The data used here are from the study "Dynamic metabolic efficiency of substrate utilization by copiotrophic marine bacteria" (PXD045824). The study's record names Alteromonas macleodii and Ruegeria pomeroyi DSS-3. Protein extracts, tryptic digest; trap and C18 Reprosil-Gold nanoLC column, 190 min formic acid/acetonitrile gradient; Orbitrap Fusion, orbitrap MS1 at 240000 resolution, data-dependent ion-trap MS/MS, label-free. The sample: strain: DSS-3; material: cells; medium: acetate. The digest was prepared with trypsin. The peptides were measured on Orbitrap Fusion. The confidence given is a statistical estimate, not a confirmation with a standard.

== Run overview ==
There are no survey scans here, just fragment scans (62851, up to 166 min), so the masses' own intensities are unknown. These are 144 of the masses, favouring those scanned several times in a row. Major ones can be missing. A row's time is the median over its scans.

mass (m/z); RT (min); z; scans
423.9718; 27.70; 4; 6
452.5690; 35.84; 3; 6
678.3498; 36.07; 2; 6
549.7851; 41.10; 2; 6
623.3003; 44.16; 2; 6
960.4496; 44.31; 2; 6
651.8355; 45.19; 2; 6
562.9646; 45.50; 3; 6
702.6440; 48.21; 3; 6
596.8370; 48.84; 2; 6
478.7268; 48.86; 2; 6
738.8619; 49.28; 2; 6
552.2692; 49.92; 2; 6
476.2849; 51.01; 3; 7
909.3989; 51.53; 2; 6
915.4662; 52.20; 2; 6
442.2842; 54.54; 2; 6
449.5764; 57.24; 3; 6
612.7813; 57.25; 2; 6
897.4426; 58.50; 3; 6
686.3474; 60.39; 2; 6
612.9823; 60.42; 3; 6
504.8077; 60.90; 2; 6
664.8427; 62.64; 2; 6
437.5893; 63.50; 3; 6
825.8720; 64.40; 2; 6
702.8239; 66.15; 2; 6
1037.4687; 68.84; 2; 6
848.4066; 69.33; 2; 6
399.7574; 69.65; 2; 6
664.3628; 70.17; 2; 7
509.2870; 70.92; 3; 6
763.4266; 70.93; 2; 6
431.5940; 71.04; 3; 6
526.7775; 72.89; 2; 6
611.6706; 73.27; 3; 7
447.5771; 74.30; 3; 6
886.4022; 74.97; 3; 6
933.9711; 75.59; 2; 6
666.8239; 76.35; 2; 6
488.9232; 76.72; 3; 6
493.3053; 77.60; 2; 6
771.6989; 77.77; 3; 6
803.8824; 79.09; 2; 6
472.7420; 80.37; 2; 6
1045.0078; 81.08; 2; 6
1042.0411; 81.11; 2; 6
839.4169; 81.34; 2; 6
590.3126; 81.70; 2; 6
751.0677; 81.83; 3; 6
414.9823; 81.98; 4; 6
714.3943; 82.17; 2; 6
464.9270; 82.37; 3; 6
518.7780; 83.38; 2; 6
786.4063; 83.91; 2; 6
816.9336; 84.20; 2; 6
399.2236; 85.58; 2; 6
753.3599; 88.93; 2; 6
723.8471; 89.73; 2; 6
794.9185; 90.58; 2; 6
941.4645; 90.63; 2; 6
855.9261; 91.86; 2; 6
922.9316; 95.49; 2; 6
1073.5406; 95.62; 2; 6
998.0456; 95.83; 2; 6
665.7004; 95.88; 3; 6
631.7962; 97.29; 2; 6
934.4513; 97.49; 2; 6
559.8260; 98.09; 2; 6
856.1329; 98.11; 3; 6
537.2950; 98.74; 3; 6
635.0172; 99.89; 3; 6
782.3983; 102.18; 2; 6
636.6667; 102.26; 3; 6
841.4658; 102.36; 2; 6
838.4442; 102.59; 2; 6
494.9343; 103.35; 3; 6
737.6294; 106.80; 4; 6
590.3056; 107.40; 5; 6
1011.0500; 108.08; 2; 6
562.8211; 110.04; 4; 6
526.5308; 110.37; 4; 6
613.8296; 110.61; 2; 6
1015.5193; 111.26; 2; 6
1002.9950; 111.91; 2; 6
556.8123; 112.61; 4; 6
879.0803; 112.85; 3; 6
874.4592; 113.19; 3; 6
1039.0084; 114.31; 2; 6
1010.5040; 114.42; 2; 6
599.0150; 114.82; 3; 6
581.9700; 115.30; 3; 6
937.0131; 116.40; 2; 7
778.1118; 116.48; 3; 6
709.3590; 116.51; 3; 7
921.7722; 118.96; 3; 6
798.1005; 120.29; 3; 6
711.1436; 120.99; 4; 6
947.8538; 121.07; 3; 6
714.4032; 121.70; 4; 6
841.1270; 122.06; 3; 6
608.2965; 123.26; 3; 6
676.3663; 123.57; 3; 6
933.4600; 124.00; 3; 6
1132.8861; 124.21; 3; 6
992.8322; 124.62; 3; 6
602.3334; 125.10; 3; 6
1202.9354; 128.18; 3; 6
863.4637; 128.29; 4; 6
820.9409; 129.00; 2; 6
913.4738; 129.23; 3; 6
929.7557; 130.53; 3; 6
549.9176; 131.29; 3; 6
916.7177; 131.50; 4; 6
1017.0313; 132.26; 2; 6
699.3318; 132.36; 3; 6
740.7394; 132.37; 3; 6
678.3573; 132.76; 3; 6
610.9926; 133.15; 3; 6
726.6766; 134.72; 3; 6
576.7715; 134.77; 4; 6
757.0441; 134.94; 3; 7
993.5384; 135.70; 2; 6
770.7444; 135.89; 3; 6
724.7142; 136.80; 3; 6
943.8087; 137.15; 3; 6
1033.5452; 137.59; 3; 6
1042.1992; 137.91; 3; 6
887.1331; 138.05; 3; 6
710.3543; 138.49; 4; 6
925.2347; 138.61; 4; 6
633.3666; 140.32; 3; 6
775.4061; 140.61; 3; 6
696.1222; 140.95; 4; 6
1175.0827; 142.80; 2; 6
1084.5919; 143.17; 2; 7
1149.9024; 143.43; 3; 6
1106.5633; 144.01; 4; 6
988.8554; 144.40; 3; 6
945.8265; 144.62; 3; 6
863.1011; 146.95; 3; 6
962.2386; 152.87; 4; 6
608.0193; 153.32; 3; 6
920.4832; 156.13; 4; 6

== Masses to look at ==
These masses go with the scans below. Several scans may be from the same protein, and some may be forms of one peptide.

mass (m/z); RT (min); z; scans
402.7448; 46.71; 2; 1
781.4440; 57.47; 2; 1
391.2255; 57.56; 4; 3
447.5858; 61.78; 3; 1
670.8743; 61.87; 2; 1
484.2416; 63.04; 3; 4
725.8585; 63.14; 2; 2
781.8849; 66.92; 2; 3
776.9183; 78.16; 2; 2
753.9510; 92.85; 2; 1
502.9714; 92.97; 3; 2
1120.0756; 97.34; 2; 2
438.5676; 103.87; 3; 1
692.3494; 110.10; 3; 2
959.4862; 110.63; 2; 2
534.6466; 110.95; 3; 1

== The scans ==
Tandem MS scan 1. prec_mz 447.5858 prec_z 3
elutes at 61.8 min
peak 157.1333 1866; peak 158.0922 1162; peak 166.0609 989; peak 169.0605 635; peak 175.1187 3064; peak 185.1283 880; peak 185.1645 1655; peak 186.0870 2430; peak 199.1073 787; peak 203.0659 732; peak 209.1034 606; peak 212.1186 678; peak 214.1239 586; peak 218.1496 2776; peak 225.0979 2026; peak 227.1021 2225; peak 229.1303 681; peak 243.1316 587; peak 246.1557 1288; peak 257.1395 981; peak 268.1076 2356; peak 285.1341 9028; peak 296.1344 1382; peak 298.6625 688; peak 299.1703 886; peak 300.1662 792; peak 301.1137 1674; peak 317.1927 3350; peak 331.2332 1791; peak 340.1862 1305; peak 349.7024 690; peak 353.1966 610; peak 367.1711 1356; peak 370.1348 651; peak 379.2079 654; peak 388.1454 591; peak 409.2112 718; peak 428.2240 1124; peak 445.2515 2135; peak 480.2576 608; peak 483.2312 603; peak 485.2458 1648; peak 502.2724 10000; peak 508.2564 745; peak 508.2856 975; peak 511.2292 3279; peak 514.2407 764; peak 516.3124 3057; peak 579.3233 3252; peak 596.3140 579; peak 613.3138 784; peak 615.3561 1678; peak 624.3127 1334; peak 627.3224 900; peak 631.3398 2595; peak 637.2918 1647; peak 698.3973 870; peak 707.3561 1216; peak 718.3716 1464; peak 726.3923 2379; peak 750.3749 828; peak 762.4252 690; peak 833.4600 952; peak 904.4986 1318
Putative peptide: VISHAAFLGQAAR - almost certain, 99%
From: Long-chain-fatty-acid--CoA ligase, putative (SPOA0282, Q5LKU7)
Fragment matches:
175.1187 y1
246.1557 y2
317.1927 y3
445.2515 y4
502.2724 y5
615.3561 y6
762.4252 y7
833.4600 y8
904.4986 y9
508.2856 b5
579.3233 b6
726.3923 b7
158.0922 y1-NH3
229.1303 y2-NH3
300.1662 y3-NH3
428.2240 y4-NH3
485.2458 y5-NH3
185.1645 a2
698.3973 a7
296.1344 internal SHA
299.1703 internal LGQ
367.1711 internal SHAA
Likely also present: FHPELSDGQIAK (3+, m/z 447.90): y2 218.1496, b2 285.1341, y3 331.2332, b4 511.2292, y5 516.3124, b5 624.3127, y6 631.3398, y7 718.3716

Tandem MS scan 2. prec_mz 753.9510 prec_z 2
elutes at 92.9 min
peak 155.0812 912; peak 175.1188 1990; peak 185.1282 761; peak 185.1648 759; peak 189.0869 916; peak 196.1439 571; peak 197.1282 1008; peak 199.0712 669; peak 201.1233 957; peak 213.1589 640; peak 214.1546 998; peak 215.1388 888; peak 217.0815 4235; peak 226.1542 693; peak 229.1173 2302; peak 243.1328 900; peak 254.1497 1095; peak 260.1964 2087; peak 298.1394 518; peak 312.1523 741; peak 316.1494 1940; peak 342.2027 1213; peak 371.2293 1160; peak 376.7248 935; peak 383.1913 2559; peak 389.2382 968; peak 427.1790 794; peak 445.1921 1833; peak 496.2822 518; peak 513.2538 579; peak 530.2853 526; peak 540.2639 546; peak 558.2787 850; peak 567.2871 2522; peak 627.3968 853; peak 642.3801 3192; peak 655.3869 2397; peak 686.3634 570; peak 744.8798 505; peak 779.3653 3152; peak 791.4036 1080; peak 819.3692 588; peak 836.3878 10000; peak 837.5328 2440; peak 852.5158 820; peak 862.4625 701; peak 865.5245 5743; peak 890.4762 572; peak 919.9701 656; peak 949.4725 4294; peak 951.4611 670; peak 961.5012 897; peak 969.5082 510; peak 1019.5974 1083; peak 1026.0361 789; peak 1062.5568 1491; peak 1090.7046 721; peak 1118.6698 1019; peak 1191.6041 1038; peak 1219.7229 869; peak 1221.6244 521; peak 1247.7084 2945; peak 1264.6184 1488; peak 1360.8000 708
Putative peptide: RAGTVGLPLPGVELK - almost certain, 99%
From: Long-chain-fatty-acid--CoA ligase, putative (SPOA0282, Q5LKU7)
Fragment matches:
260.1964 y2
389.2382 y3
642.3801 y6
852.5158 y8
655.3869 b7
376.7248 b8^2
865.5245 b9
1019.5974 b11
1118.6698 b12
1247.7084 b13
1360.8000 b14
371.2293 y3-H2O
627.3968 a7
837.5328 a9
254.1497 internal PGV
342.2027 internal VEL
383.1913 internal PGVE
Likely also present: SEVELLGPDSSFAR (2+, m/z 753.87): y1 175.1188, b2 217.0815, b3 316.1494, b4 445.1921, b5 558.2787, y5 567.2871, y7 779.3653, y8 836.3878, y9 949.4725, y10 1062.5568, y11 1191.6041

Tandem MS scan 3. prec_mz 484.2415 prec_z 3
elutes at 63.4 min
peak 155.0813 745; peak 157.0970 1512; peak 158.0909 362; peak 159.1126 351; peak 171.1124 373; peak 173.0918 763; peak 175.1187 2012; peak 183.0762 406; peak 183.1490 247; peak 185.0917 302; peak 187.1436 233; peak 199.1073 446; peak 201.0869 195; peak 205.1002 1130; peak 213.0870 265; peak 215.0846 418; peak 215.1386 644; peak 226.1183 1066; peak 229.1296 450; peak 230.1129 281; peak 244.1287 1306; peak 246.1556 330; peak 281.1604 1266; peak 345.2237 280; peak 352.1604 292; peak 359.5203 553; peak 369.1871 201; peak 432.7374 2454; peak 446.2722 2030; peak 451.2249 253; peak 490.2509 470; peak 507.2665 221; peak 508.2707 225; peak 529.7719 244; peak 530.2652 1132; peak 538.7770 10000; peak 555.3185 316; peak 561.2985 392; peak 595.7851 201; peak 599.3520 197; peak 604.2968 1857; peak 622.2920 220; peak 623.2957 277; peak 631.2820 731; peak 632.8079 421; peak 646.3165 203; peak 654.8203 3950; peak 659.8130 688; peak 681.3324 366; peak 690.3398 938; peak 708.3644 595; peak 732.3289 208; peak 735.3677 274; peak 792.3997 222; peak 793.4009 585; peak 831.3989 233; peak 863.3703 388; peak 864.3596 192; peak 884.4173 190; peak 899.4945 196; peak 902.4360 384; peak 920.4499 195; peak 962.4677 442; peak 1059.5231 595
Putative peptide: AATMPDRFDTVAR - almost certain, 99%
From: Long-chain-fatty-acid--CoA ligase, putative (SPOA0282, Q5LKU7)
Fragment matches:
175.1187 y1
246.1556 y2
345.2237 y3
446.2722 y4
561.2985 y5
708.3644 y6
432.7374 y7^2
490.2509 y8^2
538.7770 y9^2
604.2968 y10^2
654.8203 y11^2
690.3398 y12^2
244.1287 b3
158.0909 y1-NH3
229.1296 y2-NH3
962.4677 y8-NH3
1059.5231 y9-NH3
529.7719 y9-H2O^2
530.2652 y9-NH3^2
595.7851 y10-NH3^2
681.3324 y12-H2O^2
226.1183 b3-H2O
171.1124 internal VA
185.0917 internal PD-CO
213.0870 internal PD
369.1871 internal PDR
631.2820 internal PDRFD
732.3289 internal PDRFDT
Likely also present: TAGLDAFNR (2+, m/z 482.75): b2 173.0918, b3 230.1129, y4 507.2665, y5 622.2920, y7 792.3997

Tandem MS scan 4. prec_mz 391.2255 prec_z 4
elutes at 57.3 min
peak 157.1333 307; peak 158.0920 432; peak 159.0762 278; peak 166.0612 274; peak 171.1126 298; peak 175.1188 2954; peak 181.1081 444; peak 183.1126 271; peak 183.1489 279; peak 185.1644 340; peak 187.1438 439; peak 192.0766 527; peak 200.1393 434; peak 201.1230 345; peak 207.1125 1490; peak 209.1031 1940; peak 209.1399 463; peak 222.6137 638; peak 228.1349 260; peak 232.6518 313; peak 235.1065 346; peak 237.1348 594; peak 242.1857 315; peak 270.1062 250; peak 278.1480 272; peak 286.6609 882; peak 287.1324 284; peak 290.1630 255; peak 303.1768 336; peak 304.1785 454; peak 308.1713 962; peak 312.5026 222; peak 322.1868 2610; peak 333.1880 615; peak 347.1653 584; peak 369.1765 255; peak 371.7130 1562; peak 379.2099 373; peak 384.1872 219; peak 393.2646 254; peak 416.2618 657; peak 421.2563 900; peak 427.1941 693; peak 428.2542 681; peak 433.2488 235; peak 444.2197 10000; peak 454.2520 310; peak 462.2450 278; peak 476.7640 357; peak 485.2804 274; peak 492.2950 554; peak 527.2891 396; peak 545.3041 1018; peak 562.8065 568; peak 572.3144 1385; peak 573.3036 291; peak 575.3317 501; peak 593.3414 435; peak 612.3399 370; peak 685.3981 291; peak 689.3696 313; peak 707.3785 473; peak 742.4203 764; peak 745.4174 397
Putative peptide: LAHVATNLGLKPGDR - almost certain, 99%
From: Long-chain-fatty-acid--CoA ligase, putative (SPOA0282, Q5LKU7)
Fragment matches:
175.1188 y1
347.1653 y3
444.2197 y4
222.6137 y4^2
572.3144 y5
286.6609 y5^2
685.3981 y6
742.4203 y7
371.7130 y7^2
428.2542 y8^2
485.2804 y9^2
322.1868 b3
421.2563 b4
492.2950 b5
593.3414 b6
707.3785 b7
158.0920 y1-NH3
427.1941 y4-NH3
278.1480 y5-NH3^2
476.7640 y9-NH3^2
527.2891 y10-NH3^2
562.8065 y11-NH3^2
612.3399 y12-NH3^2
304.1785 b3-H2O
575.3317 b6-H2O
689.3696 b7-H2O
157.1333 a2
171.1126 internal VA
181.1081 internal AH-CO
200.1393 internal NL-CO
209.1031 internal AH
209.1399 internal HV-CO
228.1349 internal NL
237.1348 internal HV
242.1857 internal LK
270.1062 internal PGD
287.1324 internal ATN
308.1713 internal AHV
379.2099 internal AHVA

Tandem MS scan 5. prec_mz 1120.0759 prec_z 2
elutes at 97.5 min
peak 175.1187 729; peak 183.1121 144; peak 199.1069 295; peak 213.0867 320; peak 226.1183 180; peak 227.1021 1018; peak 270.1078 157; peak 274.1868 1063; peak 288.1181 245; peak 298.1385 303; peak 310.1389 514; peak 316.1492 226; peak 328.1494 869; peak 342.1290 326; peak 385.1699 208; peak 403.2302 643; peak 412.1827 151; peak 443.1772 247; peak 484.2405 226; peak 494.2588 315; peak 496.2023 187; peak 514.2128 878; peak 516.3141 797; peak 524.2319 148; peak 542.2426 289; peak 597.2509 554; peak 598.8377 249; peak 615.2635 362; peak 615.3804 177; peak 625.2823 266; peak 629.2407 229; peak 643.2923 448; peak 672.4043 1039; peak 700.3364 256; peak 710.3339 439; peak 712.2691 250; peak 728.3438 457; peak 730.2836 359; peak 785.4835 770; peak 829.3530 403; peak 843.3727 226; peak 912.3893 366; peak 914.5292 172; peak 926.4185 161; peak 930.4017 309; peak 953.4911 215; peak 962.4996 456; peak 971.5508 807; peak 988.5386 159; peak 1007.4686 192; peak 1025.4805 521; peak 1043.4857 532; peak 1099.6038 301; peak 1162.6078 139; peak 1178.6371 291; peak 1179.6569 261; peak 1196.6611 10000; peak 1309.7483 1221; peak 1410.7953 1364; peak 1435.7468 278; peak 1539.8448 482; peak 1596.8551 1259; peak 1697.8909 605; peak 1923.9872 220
Putative peptide: VTDPETGETLPQGEIGVIEVR - almost certain, 99%
From: Long-chain-fatty-acid--CoA ligase, putative (SPOA0282, Q5LKU7)
Fragment matches:
175.1187 y1
274.1868 y2
403.2302 y3
516.3141 y4
615.3804 y5
672.4043 y6
785.4835 y7
914.5292 y8
971.5508 y9
1099.6038 y10
1196.6611 y11
598.8377 y11^2
1309.7483 y12
1410.7953 y13
1539.8448 y14
1596.8551 y15
1697.8909 y16
1923.9872 y18
962.4996 y18^2
316.1492 b3
542.2426 b5
643.2923 b6
829.3530 b8
930.4017 b9
1043.4857 b10
1178.6371 y11-H2O
953.4911 y18-H2O^2
183.1121 b2-H2O
298.1385 b3-H2O
524.2319 b5-H2O
625.2823 b6-H2O
912.3893 b9-H2O
1025.4805 b10-H2O
199.1069 internal PE-CO
213.0867 internal DP
226.1183 internal PQ
227.1021 internal PE
270.1078 internal ETG-H2O
288.1181 internal ETG
310.1389 internal PET-H2O
328.1494 internal PET
342.1290 internal DPE
385.1699 internal PETG
412.1827 internal PQGE
443.1772 internal TDPE
514.2128 internal PETGE
615.2635 internal PETGET

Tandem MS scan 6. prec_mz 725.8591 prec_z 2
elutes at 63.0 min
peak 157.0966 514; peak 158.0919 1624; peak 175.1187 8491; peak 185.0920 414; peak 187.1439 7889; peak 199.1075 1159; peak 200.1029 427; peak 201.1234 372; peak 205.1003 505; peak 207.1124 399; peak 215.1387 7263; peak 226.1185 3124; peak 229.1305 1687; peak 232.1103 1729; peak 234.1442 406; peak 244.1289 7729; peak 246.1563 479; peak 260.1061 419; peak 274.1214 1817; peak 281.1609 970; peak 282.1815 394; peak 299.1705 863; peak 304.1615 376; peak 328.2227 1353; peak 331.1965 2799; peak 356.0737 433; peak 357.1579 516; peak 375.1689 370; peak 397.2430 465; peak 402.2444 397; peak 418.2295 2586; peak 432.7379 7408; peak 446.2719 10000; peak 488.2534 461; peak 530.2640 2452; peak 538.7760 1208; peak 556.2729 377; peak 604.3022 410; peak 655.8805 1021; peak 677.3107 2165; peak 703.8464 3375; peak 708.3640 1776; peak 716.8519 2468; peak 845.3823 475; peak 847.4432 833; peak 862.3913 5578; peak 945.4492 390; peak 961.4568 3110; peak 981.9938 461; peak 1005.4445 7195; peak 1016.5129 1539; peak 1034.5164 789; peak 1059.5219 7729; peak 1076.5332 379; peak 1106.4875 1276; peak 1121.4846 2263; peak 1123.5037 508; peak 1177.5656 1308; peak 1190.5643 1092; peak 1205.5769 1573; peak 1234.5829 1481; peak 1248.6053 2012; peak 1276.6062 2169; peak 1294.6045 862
Same neutral mass as scan 3, at another charge and at about the same time. Recurring here: that scan's b3, y1, y2, y4, y6, y7^2, y9^2 and y10^2.
Putative peptide: AATMPDRFDTVAR - almost certain, 99%
From: Long-chain-fatty-acid--CoA ligase, putative (SPOA0282, Q5LKU7)
Fragment matches:
175.1187 y1
246.1563 y2
446.2719 y4
708.3640 y6
432.7379 y7^2
1076.5332 y9
538.7760 y9^2
604.3022 y10^2
244.1289 b3
375.1689 b4
1005.4445 b9
1106.4875 b10
1205.5769 b11
1276.6062 b12
158.0919 y1-NH3
229.1305 y2-NH3
847.4432 y7-NH3
1059.5219 y9-NH3
530.2640 y9-NH3^2
1190.5643 y10-NH3
226.1185 b3-H2O
357.1579 b4-H2O
1177.5656 a11
1248.6053 a12
716.8519 p-H2O^2
201.1234 internal TV
Likely also present: TLLC(+57.02)VGQGSDSPSK (2+, m/z 724.85): b2 215.1387, y2 234.1442, b3 328.2227, y3 331.1965, y4 418.2295, b4 488.2534, y7 677.3107, y9 862.3913, y10 961.4568, y11 1121.4846

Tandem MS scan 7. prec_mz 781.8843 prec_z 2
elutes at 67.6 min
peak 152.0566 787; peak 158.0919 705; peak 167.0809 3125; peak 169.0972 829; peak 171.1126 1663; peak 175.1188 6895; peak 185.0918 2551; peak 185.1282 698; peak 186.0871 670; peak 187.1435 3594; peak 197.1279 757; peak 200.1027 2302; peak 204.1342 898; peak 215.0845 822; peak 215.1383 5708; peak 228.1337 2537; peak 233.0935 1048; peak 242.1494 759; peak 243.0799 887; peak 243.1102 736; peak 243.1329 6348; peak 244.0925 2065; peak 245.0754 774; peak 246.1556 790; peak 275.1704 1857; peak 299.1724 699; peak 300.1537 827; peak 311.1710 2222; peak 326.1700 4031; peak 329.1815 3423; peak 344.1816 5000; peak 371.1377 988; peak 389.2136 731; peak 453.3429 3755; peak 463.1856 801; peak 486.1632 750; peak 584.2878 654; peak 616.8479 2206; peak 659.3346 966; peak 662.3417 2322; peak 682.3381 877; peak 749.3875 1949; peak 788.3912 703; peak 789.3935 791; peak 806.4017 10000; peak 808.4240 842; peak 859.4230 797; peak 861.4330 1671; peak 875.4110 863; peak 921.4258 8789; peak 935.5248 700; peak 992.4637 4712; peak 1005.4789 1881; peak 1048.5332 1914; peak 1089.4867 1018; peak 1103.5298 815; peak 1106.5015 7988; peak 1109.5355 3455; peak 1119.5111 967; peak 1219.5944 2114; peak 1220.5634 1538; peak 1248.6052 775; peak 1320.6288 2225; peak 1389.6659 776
Putative peptide: IETLNADGSGSLTER - almost certain, 99%
From: Long-chain-fatty-acid--CoA ligase, putative (SPOA0282, Q5LKU7)
Fragment matches:
175.1188 y1
662.3417 y6
749.3875 y7
806.4017 y8
921.4258 y9
992.4637 y10
1106.5015 y11
1219.5944 y12
1320.6288 y13
243.1329 b2
344.1816 b3
158.0919 y1-NH3
788.3912 y8-H2O
1089.4867 y11-NH3
326.1700 b3-H2O
215.1383 a2
186.0871 internal NA
228.1337 internal LN
244.0925 internal ADG
299.1724 internal LNA
311.1710 internal TLN-H2O
329.1815 internal TLN

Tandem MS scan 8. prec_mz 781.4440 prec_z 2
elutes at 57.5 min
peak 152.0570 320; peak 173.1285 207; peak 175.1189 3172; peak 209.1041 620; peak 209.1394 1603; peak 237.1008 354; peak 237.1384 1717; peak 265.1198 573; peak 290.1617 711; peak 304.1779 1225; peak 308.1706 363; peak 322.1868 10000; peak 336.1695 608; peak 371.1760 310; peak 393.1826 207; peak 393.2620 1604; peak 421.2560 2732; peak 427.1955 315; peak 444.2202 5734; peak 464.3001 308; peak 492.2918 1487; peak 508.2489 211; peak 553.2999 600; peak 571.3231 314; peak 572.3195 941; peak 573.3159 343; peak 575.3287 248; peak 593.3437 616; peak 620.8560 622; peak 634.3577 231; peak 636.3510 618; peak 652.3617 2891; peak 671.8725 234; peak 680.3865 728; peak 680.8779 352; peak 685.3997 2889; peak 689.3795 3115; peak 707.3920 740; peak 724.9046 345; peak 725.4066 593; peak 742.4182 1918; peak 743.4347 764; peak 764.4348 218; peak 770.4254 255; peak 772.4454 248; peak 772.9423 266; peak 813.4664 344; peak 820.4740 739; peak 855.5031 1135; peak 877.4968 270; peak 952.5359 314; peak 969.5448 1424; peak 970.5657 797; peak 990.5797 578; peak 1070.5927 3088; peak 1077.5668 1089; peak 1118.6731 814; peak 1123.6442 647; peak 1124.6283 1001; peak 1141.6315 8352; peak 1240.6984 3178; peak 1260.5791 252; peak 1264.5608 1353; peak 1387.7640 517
The same neutral mass as scan 4, at another charge and at about the same time. Recurring here: that scan's b5, b6, b7, y1, y4, y5, y6 and y7.
Putative peptide: LAHVATNLGLKPGDR - almost certain, 99%
From: Long-chain-fatty-acid--CoA ligase, putative (SPOA0282, Q5LKU7)
Fragment matches:
175.1189 y1
444.2202 y4
572.3195 y5
685.3997 y6
742.4182 y7
855.5031 y8
969.5448 y9
1070.5927 y10
1141.6315 y11
571.3231 y11^2
1240.6984 y12
620.8560 y12^2
689.3795 y13^2
724.9046 y14^2
322.1868 b3
421.2560 b4
492.2918 b5
593.3437 b6
707.3920 b7
820.4740 b8
877.4968 b9
990.5797 b10
1118.6731 b11
1387.7640 b14
427.1955 y4-NH3
725.4066 y7-NH3
952.5359 y9-NH3
1123.6442 y11-H2O
1124.6283 y11-NH3
680.3865 y13-H2O^2
680.8779 y13-NH3^2
304.1779 b3-H2O
575.3287 b6-H2O
393.2620 a4
464.3001 a5
772.4454 p-H2O^2
772.9423 p-NH3^2
209.1041 internal AH
308.1706 internal AHV

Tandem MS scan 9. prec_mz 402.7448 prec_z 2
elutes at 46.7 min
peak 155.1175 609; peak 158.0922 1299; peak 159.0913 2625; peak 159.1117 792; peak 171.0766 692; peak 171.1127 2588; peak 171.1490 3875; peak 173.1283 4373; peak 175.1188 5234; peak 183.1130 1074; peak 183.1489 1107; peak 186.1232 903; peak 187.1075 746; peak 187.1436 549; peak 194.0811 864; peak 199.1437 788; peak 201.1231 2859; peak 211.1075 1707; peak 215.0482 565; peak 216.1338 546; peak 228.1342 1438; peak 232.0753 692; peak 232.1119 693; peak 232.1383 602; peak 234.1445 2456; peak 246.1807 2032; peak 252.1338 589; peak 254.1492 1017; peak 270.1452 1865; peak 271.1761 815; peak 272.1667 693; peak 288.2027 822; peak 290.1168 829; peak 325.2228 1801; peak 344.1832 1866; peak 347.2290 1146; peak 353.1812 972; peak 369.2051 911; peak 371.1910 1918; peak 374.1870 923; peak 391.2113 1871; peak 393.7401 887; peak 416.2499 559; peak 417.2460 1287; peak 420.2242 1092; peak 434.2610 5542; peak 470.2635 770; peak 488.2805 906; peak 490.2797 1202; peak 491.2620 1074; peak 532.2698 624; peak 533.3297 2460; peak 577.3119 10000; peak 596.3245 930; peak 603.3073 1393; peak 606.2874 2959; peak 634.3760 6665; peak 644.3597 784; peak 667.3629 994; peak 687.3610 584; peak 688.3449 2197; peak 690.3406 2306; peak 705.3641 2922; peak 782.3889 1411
Putative peptide: GLTVSTVK - almost certain, 99%
From: Molybdopterin-guanine dinucleotide biosynthesis protein B (mobB, Q5LX90)
Fragment matches:
246.1807 y2
347.2290 y3
434.2610 y4
533.3297 y5
634.3760 y6
171.1127 b2
416.2499 y4-H2O
254.1492 b3-H2O
393.7401 p-H2O^2

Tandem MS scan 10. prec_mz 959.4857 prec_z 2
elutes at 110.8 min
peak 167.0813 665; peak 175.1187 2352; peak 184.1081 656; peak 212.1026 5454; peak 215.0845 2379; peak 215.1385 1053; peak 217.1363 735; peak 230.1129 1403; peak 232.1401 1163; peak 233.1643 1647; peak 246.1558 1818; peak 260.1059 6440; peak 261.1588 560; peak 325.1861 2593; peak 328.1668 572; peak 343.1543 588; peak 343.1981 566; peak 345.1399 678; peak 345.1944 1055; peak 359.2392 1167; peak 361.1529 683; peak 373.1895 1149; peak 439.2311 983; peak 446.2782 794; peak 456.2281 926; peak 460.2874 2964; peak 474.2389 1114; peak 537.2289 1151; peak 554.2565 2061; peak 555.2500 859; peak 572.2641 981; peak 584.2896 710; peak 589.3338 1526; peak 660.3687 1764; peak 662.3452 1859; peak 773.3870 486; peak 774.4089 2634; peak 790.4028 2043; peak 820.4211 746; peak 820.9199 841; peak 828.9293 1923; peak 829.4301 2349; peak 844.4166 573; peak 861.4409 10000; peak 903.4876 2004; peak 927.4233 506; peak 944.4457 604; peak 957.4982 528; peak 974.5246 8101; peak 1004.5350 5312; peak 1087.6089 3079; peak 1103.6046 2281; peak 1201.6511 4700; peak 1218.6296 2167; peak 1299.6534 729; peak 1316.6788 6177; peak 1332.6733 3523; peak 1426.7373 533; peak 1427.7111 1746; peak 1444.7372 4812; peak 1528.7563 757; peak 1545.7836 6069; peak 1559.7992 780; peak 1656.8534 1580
Putative peptide: GAMLTQDNLLSNAETLAR - almost certain, 99%
From: Long-chain-fatty-acid--CoA ligase, putative (SPOA0282, Q5LKU7)
Fragment matches:
175.1187 y1
246.1558 y2
359.2392 y3
460.2874 y4
589.3338 y5
660.3687 y6
774.4089 y7
861.4409 y8
974.5246 y9
1087.6089 y10
1201.6511 y11
1316.6788 y12
1444.7372 y13
1545.7836 y14
260.1059 b3
373.1895 b4
474.2389 b5
944.4457 b9
844.4166 y8-NH3
957.4982 y9-NH3
1299.6534 y12-NH3
1426.7373 y13-H2O
1427.7111 y13-NH3
1528.7563 y14-NH3
456.2281 b5-H2O
584.2896 b6-H2O
927.4233 b9-NH3
345.1944 a4
212.1026 internal TQ-H2O
215.1385 internal LT
230.1129 internal TQ
325.1861 internal LTQ-H2O
343.1981 internal LTQ
345.1399 internal TQD
Likely also present: FLPNLNDVTLQSETLGR (2+, m/z 959.01): y2 232.1401, b2 261.1588, y6 662.3452, y7 790.4028, y8 903.4876, y9 1004.5350, y10 1103.6046, y11 1218.6296, y12 1332.6733, y14 1559.7992, y15 1656.8534

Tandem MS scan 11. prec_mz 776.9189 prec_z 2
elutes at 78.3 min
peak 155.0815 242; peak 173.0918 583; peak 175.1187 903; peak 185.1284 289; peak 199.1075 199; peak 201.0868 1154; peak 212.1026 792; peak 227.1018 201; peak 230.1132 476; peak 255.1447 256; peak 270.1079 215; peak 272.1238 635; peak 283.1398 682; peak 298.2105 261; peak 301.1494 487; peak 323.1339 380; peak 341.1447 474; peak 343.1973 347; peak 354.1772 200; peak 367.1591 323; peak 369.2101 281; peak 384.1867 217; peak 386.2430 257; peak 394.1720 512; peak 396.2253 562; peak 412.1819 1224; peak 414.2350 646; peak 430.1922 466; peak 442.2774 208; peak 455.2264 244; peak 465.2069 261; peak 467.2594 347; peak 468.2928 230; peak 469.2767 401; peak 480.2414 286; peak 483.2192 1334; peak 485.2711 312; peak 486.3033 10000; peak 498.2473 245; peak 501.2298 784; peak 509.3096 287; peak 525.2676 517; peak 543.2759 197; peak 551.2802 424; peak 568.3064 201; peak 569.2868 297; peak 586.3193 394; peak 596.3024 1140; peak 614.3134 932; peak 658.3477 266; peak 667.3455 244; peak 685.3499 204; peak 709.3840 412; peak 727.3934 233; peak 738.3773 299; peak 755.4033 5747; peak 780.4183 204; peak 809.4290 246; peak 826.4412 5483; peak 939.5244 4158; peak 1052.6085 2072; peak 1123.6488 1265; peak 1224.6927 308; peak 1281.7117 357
Putative peptide: AEAGTALIAPGDPTIR - almost certain, 99%
From: Molybdopterin-guanine dinucleotide biosynthesis protein B (mobB, Q5LX90)
Fragment matches:
175.1187 y1
486.3033 y4
658.3477 y6
755.4033 y7
826.4412 y8
939.5244 y9
1052.6085 y10
1123.6488 y11
1224.6927 y12
1281.7117 y13
201.0868 b2
272.1238 b3
430.1922 b5
501.2298 b6
614.3134 b7
727.3934 b8
468.2928 y4-H2O
469.2767 y4-NH3
738.3773 y7-NH3
412.1819 b5-H2O
483.2192 b6-H2O
596.3024 b7-H2O
709.3840 b8-H2O
780.4183 b9-H2O
173.0918 a2
586.3193 a7
155.0815 internal PG
185.1284 internal AL
199.1075 internal PT
212.1026 internal AGT-H2O
230.1132 internal AGT
270.1079 internal PGD
298.2105 internal ALI
301.1494 internal AGTA
341.1447 internal APGD
343.1973 internal GTAL
367.1591 internal PGDP

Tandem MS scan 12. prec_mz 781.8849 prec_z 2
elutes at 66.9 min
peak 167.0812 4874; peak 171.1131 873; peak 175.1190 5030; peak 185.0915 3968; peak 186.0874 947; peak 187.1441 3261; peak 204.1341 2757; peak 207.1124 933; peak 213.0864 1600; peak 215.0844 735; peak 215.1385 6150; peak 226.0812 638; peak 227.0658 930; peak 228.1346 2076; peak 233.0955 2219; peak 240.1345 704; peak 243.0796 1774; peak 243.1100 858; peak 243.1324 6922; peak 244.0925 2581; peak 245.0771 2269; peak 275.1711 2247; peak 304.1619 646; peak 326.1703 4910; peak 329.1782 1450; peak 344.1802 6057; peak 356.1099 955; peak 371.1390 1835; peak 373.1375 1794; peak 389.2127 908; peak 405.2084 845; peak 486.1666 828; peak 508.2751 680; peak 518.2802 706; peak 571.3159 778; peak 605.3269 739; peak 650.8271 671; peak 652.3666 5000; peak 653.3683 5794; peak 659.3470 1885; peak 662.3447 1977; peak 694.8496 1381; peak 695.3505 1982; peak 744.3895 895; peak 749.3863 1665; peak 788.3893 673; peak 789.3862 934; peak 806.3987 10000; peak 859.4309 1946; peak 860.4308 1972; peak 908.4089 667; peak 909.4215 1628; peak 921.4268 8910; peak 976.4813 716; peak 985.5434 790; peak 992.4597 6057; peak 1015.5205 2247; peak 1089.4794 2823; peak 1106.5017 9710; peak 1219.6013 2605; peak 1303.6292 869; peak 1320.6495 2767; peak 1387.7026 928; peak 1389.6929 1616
The same precursor as scan 7. The peaks in common include that scan's y6, y7, y8, y9, y10, y11, y12 and y13.
Putative peptide: IETLNADGSGSLTER - almost certain, 99%
From: Long-chain-fatty-acid--CoA ligase, putative (SPOA0282, Q5LKU7)
Fragment matches:
175.1190 y1
304.1619 y2
405.2084 y3
605.3269 y5
662.3447 y6
749.3863 y7
806.3987 y8
921.4268 y9
992.4597 y10
1106.5017 y11
1219.6013 y12
1320.6495 y13
243.1324 b2
344.1802 b3
571.3159 b5
788.3893 y8-H2O
789.3862 y8-NH3
1089.4794 y11-NH3
1303.6292 y13-NH3
326.1703 b3-H2O
215.1385 a2
186.0874 internal NA
228.1346 internal LN
244.0925 internal ADG

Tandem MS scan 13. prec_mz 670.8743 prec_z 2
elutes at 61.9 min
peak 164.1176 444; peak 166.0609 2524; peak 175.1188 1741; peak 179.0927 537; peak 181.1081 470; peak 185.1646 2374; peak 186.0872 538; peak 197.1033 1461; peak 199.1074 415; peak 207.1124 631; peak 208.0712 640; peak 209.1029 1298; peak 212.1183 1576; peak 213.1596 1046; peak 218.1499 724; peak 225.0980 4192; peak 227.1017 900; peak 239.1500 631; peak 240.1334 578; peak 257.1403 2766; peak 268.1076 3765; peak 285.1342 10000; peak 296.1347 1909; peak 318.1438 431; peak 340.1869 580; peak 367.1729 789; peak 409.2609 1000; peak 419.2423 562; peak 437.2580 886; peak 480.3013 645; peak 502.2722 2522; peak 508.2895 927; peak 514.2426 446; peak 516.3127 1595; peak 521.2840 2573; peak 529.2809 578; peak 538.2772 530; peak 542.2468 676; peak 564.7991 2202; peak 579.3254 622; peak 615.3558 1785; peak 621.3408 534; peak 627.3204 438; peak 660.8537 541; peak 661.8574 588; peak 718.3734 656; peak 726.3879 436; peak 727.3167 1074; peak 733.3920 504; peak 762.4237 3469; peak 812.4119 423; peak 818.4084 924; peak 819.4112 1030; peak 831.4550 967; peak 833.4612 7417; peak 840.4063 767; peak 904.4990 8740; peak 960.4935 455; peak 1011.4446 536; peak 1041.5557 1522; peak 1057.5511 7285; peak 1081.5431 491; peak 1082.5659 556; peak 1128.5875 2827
The same neutral mass as scan 1, in a different charge state and at about the same time. The peaks in common include that scan's b6, b7, y1, y5, y6, y7, y8 and y9.
Putative peptide: VISHAAFLGQAAR - almost certain, 99%
From: Long-chain-fatty-acid--CoA ligase, putative (SPOA0282, Q5LKU7)
Fragment matches:
175.1188 y1
502.2722 y5
615.3558 y6
762.4237 y7
833.4612 y8
904.4990 y9
1041.5557 y10
521.2840 y10^2
1128.5875 y11
564.7991 y11^2
621.3408 y12^2
213.1596 b2
508.2895 b5
579.3254 b6
726.3879 b7
419.2423 b4-H2O
185.1646 a2
181.1081 internal HA-CO
186.0872 internal GQ
197.1033 internal SH-CO
209.1029 internal HA
225.0980 internal SH
296.1347 internal SHA
367.1729 internal SHAA
Likely also present: FHPELSDGQIAK (2+, m/z 671.34): y2 218.1499, b2 285.1342, y5 516.3127, y7 718.3734, y8 831.4550, y9 960.4935, y10 1057.5511

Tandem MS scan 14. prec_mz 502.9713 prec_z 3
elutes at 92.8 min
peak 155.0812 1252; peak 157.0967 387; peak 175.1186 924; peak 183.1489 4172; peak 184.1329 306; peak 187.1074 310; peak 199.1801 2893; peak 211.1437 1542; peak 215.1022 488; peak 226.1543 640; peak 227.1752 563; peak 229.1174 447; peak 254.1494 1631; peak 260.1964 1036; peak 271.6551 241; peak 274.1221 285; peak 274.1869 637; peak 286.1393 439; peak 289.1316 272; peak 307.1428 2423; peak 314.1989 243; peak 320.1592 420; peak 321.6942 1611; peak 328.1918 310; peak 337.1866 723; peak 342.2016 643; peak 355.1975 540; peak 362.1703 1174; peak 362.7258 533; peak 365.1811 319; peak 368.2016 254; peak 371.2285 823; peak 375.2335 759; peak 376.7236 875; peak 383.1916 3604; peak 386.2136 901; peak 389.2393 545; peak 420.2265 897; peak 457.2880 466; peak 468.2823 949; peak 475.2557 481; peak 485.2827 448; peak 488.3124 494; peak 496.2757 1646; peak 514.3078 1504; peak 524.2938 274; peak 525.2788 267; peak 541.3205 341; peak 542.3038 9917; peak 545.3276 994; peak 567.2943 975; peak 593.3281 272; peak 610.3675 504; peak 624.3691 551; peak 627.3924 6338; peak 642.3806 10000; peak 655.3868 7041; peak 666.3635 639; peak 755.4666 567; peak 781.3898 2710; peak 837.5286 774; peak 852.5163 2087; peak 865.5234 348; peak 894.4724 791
Same neutral mass as scan 2, in a different charge state and at about the same time. The peaks in common include scan 2's b7, b8^2, b9, y2, y3, y6 and y8.
Putative peptide: RAGTVGLPLPGVELK - almost certain, 99%
From: Long-chain-fatty-acid--CoA ligase, putative (SPOA0282, Q5LKU7)
Fragment matches:
260.1964 y2
389.2393 y3
545.3276 y5
642.3806 y6
321.6942 y6^2
755.4666 y7
852.5163 y8
386.2136 b4
485.2827 b5
542.3038 b6
271.6551 b6^2
655.3868 b7
376.7236 b8^2
865.5234 b9
371.2285 y3-H2O
368.2016 b4-H2O
524.2938 b6-H2O
525.2788 b6-NH3
457.2880 a5
514.3078 a6
627.3924 a7
837.5286 a9
155.0812 internal PG
157.0967 internal VG
183.1489 internal LP-CO
211.1437 internal LP
229.1174 internal VE
254.1494 internal PGV
286.1393 internal GVE
342.2016 internal VEL
383.1916 internal PGVE
496.2757 internal PGVEL
593.3281 internal PLPGVE

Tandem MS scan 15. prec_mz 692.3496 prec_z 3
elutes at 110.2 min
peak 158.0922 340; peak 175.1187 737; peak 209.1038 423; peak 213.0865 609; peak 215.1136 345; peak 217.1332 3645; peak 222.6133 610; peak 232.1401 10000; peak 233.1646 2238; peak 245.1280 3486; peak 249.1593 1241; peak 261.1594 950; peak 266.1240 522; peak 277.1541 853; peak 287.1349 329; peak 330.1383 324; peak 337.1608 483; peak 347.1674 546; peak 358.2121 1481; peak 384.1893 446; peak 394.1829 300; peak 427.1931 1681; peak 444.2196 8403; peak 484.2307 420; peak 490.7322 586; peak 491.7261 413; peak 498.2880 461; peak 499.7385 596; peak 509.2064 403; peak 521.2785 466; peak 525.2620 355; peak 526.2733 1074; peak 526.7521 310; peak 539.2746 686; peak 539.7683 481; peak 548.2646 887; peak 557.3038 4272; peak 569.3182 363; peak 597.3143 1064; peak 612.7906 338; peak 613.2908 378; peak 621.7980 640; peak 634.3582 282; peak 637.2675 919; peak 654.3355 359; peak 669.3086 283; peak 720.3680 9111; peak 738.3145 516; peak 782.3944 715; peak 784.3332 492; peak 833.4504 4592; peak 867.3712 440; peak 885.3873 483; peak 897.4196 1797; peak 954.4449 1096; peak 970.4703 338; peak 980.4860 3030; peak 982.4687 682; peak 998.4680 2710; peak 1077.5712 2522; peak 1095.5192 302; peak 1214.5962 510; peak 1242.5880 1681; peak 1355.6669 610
Putative peptide: LFGAHAGQDTPFLYLPDGR - almost certain, 99%
From: Long-chain-fatty-acid--CoA ligase, putative (SPOA0282, Q5LKU7)
Fragment matches:
175.1187 y1
232.1401 y2
347.1674 y3
444.2196 y4
222.6133 y4^2
557.3038 y5
720.3680 y6
833.4504 y7
1077.5712 y9
261.1594 b2
526.2733 b5
597.3143 b6
654.3355 b7
782.3944 b8
897.4196 b9
998.4680 b10
499.7385 b10^2
1095.5192 b11
548.2646 b11^2
1242.5880 b12
621.7980 b12^2
1355.6669 b13
158.0922 y1-NH3
215.1136 y2-NH3
330.1383 y3-NH3
427.1931 y4-NH3
490.7322 b10-H2O^2
612.7906 b12-H2O^2
613.2908 b12-NH3^2
233.1646 a2
569.3182 a6
970.4703 a10
1214.5962 a12
209.1038 internal AH
213.0865 internal PD
217.1332 internal PF-CO
245.1280 internal PF
249.1593 internal LY-CO
266.1240 internal GAH
277.1541 internal LY
337.1608 internal GAHA
358.2121 internal PFL
394.1829 internal HAGQ
521.2785 internal PFLY
634.3582 internal PFLYL

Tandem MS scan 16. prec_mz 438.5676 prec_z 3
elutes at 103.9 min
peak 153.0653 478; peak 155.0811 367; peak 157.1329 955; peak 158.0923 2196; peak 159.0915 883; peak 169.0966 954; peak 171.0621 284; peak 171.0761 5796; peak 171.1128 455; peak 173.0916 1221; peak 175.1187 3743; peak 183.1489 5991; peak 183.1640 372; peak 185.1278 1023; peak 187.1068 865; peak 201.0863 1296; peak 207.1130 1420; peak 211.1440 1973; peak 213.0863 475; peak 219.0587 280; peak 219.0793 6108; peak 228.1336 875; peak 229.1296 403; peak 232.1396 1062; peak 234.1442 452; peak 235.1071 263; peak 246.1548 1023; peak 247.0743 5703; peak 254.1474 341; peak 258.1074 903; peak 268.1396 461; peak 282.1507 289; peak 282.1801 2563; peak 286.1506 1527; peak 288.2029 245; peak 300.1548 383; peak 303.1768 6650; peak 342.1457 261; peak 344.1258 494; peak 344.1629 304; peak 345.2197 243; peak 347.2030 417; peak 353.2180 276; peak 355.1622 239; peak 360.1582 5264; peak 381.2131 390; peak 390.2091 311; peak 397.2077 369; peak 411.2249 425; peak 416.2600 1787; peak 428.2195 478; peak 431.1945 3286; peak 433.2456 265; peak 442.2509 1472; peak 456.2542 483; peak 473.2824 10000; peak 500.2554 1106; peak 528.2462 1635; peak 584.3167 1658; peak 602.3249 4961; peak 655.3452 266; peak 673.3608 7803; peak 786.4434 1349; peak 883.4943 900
Putative peptide: DMLAPIAEGLGAR - almost certain, 99%
From: Long-chain-fatty-acid--CoA ligase, putative (SPOA0282, Q5LKU7)
Fragment matches:
175.1187 y1
246.1548 y2
303.1768 y3
416.2600 y4
473.2824 y5
602.3249 y6
673.3608 y7
786.4434 y8
883.4943 y9
442.2509 y9^2
247.0743 b2
360.1582 b3
431.1945 b4
528.2462 b5
158.0923 y1-NH3
229.1296 y2-NH3
286.1506 y3-NH3
456.2542 y5-NH3
584.3167 y6-H2O
655.3452 y7-H2O
433.2456 y9-H2O^2
342.1457 b3-H2O
219.0793 a2
500.2554 a5
157.1329 internal LA-CO
169.0966 internal AP
171.1128 internal GL
173.0916 internal AE-CO
183.1489 internal PI-CO
185.1278 internal LA
201.0863 internal AE
211.1440 internal PI
228.1336 internal GLG
258.1074 internal AEG
282.1801 internal LAP
300.1548 internal EGL
353.2180 internal APIA
411.2249 internal PIAE

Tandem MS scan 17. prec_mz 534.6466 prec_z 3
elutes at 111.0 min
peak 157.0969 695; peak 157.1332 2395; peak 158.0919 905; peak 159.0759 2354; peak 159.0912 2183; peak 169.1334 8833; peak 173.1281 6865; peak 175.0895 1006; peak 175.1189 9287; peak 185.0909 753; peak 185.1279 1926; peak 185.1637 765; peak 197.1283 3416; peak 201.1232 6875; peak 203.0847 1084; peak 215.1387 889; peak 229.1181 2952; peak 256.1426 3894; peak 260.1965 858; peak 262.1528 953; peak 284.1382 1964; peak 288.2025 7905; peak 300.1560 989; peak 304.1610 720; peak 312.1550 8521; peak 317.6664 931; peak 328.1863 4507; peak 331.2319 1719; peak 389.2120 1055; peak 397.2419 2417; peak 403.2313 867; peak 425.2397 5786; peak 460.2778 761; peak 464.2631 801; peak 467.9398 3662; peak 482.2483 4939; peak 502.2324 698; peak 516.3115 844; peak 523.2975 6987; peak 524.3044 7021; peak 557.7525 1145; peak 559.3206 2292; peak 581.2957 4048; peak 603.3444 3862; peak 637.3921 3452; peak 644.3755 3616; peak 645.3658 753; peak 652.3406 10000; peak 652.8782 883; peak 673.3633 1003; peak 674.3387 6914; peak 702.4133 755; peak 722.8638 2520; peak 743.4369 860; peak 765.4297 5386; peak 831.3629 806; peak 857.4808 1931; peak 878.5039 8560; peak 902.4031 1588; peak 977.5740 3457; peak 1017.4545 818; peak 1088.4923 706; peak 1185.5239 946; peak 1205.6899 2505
Putative peptide: LSPVDLVLIEGYKR - almost certain, 99%
From: Molybdopterin-guanine dinucleotide biosynthesis protein B (mobB, Q5LX90)
Fragment matches:
175.1189 y1
523.2975 y4
262.1528 y4^2
652.3406 y5
765.4297 y6
878.5039 y7
977.5740 y8
1205.6899 y10
603.3444 y10^2
652.8782 y11^2
467.9398 y12^3
201.1232 b2
397.2419 b4
158.0919 y1-NH3
317.6664 y5-H2O^2
644.3755 y11-NH3^2
173.1281 a2
300.1560 internal IEG
312.1550 internal PVD
328.1863 internal VDL
425.2397 internal PVDL
524.3044 internal PVDLV
637.3921 internal PVDLVL
Likely also present: MAIADLQNVQIDLR (3+, m/z 533.96): b2 203.0847, y2 288.2025, y3 403.2313, b5 502.2324, y4 516.3115, y6 743.4369, y7 857.4808

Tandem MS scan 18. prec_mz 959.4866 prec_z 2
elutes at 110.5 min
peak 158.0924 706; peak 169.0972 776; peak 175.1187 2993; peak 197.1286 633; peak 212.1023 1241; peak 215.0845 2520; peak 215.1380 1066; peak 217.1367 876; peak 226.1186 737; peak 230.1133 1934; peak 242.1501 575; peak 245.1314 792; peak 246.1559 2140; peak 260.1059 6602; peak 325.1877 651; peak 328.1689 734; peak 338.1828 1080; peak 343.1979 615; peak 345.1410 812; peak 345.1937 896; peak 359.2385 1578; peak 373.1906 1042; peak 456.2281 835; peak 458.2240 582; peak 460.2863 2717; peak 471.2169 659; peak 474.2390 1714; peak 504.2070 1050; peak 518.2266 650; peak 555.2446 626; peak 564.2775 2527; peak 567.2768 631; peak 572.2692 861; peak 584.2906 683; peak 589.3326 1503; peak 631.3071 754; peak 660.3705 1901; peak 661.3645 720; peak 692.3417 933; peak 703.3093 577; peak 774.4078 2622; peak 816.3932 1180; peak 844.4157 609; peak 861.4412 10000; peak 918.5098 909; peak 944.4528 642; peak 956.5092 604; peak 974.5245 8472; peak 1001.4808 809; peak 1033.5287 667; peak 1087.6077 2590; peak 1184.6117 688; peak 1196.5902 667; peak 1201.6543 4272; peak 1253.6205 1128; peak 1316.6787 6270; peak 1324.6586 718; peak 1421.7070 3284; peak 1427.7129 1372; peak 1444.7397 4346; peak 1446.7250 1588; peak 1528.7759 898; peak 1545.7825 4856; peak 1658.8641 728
Same precursor as scan 10 and at about the same time. Shared peaks include scan 10's y7, y8, y9, y10, y11, y12, y13 and y14.
Putative peptide: GAMLTQDNLLSNAETLAR - almost certain, 99%
From: Long-chain-fatty-acid--CoA ligase, putative (SPOA0282, Q5LKU7)
Fragment matches:
175.1187 y1
246.1559 y2
359.2385 y3
460.2863 y4
589.3326 y5
660.3705 y6
774.4078 y7
861.4412 y8
974.5245 y9
1087.6077 y10
1201.6543 y11
1316.6787 y12
1444.7397 y13
1545.7825 y14
1658.8641 y15
260.1059 b3
373.1906 b4
474.2390 b5
944.4528 b9
158.0924 y1-NH3
844.4157 y8-NH3
956.5092 y9-H2O
1184.6117 y11-NH3
1427.7129 y13-NH3
1528.7759 y14-NH3
456.2281 b5-H2O
584.2906 b6-H2O
345.1937 a4
197.1286 internal LT-H2O
212.1023 internal TQ-H2O
215.1380 internal LT
217.1367 internal ML-CO
230.1133 internal TQ
245.1314 internal ML
325.1877 internal LTQ-H2O
343.1979 internal LTQ
345.1410 internal TQD
458.2240 internal LTQD
471.2169 internal QDNL

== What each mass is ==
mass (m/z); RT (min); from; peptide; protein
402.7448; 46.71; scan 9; GLTVSTVK; mobB
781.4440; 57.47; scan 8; LAHVATNLGLKPGDR; Long-chain-fatty-acid--CoA ligase, putative (Q5LKU7)
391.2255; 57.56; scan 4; LAHVATNLGLKPGDR; Long-chain-fatty-acid--CoA ligase, putative (Q5LKU7)
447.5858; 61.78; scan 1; VISHAAFLGQAAR; Long-chain-fatty-acid--CoA ligase, putative (Q5LKU7)
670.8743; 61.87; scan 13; VISHAAFLGQAAR; Long-chain-fatty-acid--CoA ligase, putative (Q5LKU7)
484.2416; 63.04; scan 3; AATMPDRFDTVAR; Long-chain-fatty-acid--CoA ligase, putative (Q5LKU7)
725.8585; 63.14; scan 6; AATMPDRFDTVAR; Long-chain-fatty-acid--CoA ligase, putative (Q5LKU7)
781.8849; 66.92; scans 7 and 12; IETLNADGSGSLTER; Long-chain-fatty-acid--CoA ligase, putative (Q5LKU7)
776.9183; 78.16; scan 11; AEAGTALIAPGDPTIR; mobB
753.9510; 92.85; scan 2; RAGTVGLPLPGVELK; Long-chain-fatty-acid--CoA ligase, putative (Q5LKU7)
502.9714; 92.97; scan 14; RAGTVGLPLPGVELK; Long-chain-fatty-acid--CoA ligase, putative (Q5LKU7)
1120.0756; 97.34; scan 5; VTDPETGETLPQGEIGVIEVR; Long-chain-fatty-acid--CoA ligase, putative (Q5LKU7)
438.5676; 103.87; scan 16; DMLAPIAEGLGAR; Long-chain-fatty-acid--CoA ligase, putative (Q5LKU7)
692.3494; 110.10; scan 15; LFGAHAGQDTPFLYLPDGR; Long-chain-fatty-acid--CoA ligase, putative (Q5LKU7)
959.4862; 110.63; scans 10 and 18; GAMLTQDNLLSNAETLAR; Long-chain-fatty-acid--CoA ligase, putative (Q5LKU7)
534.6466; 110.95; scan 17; LSPVDLVLIEGYKR; mobB

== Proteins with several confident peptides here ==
- Scans 1, 2, 3, 4, 5, 6, 7, 8, 10, 12, 13, 14, 15, 16 and 18: 9 peptides of Long-chain-fatty-acid--CoA ligase, putative (SPOA0282, Q5LKU7). These scans cover residues 9-55, 112-152, 172-189 and 318-353 of its 505 residues.
- Scans 9, 11 and 17: 3 peptides of Molybdopterin-guanine dinucleotide biosynthesis protein B (mobB, Q5LX90). These scans cover residues 29-36, 91-104 and 115-130 of its 163 residues.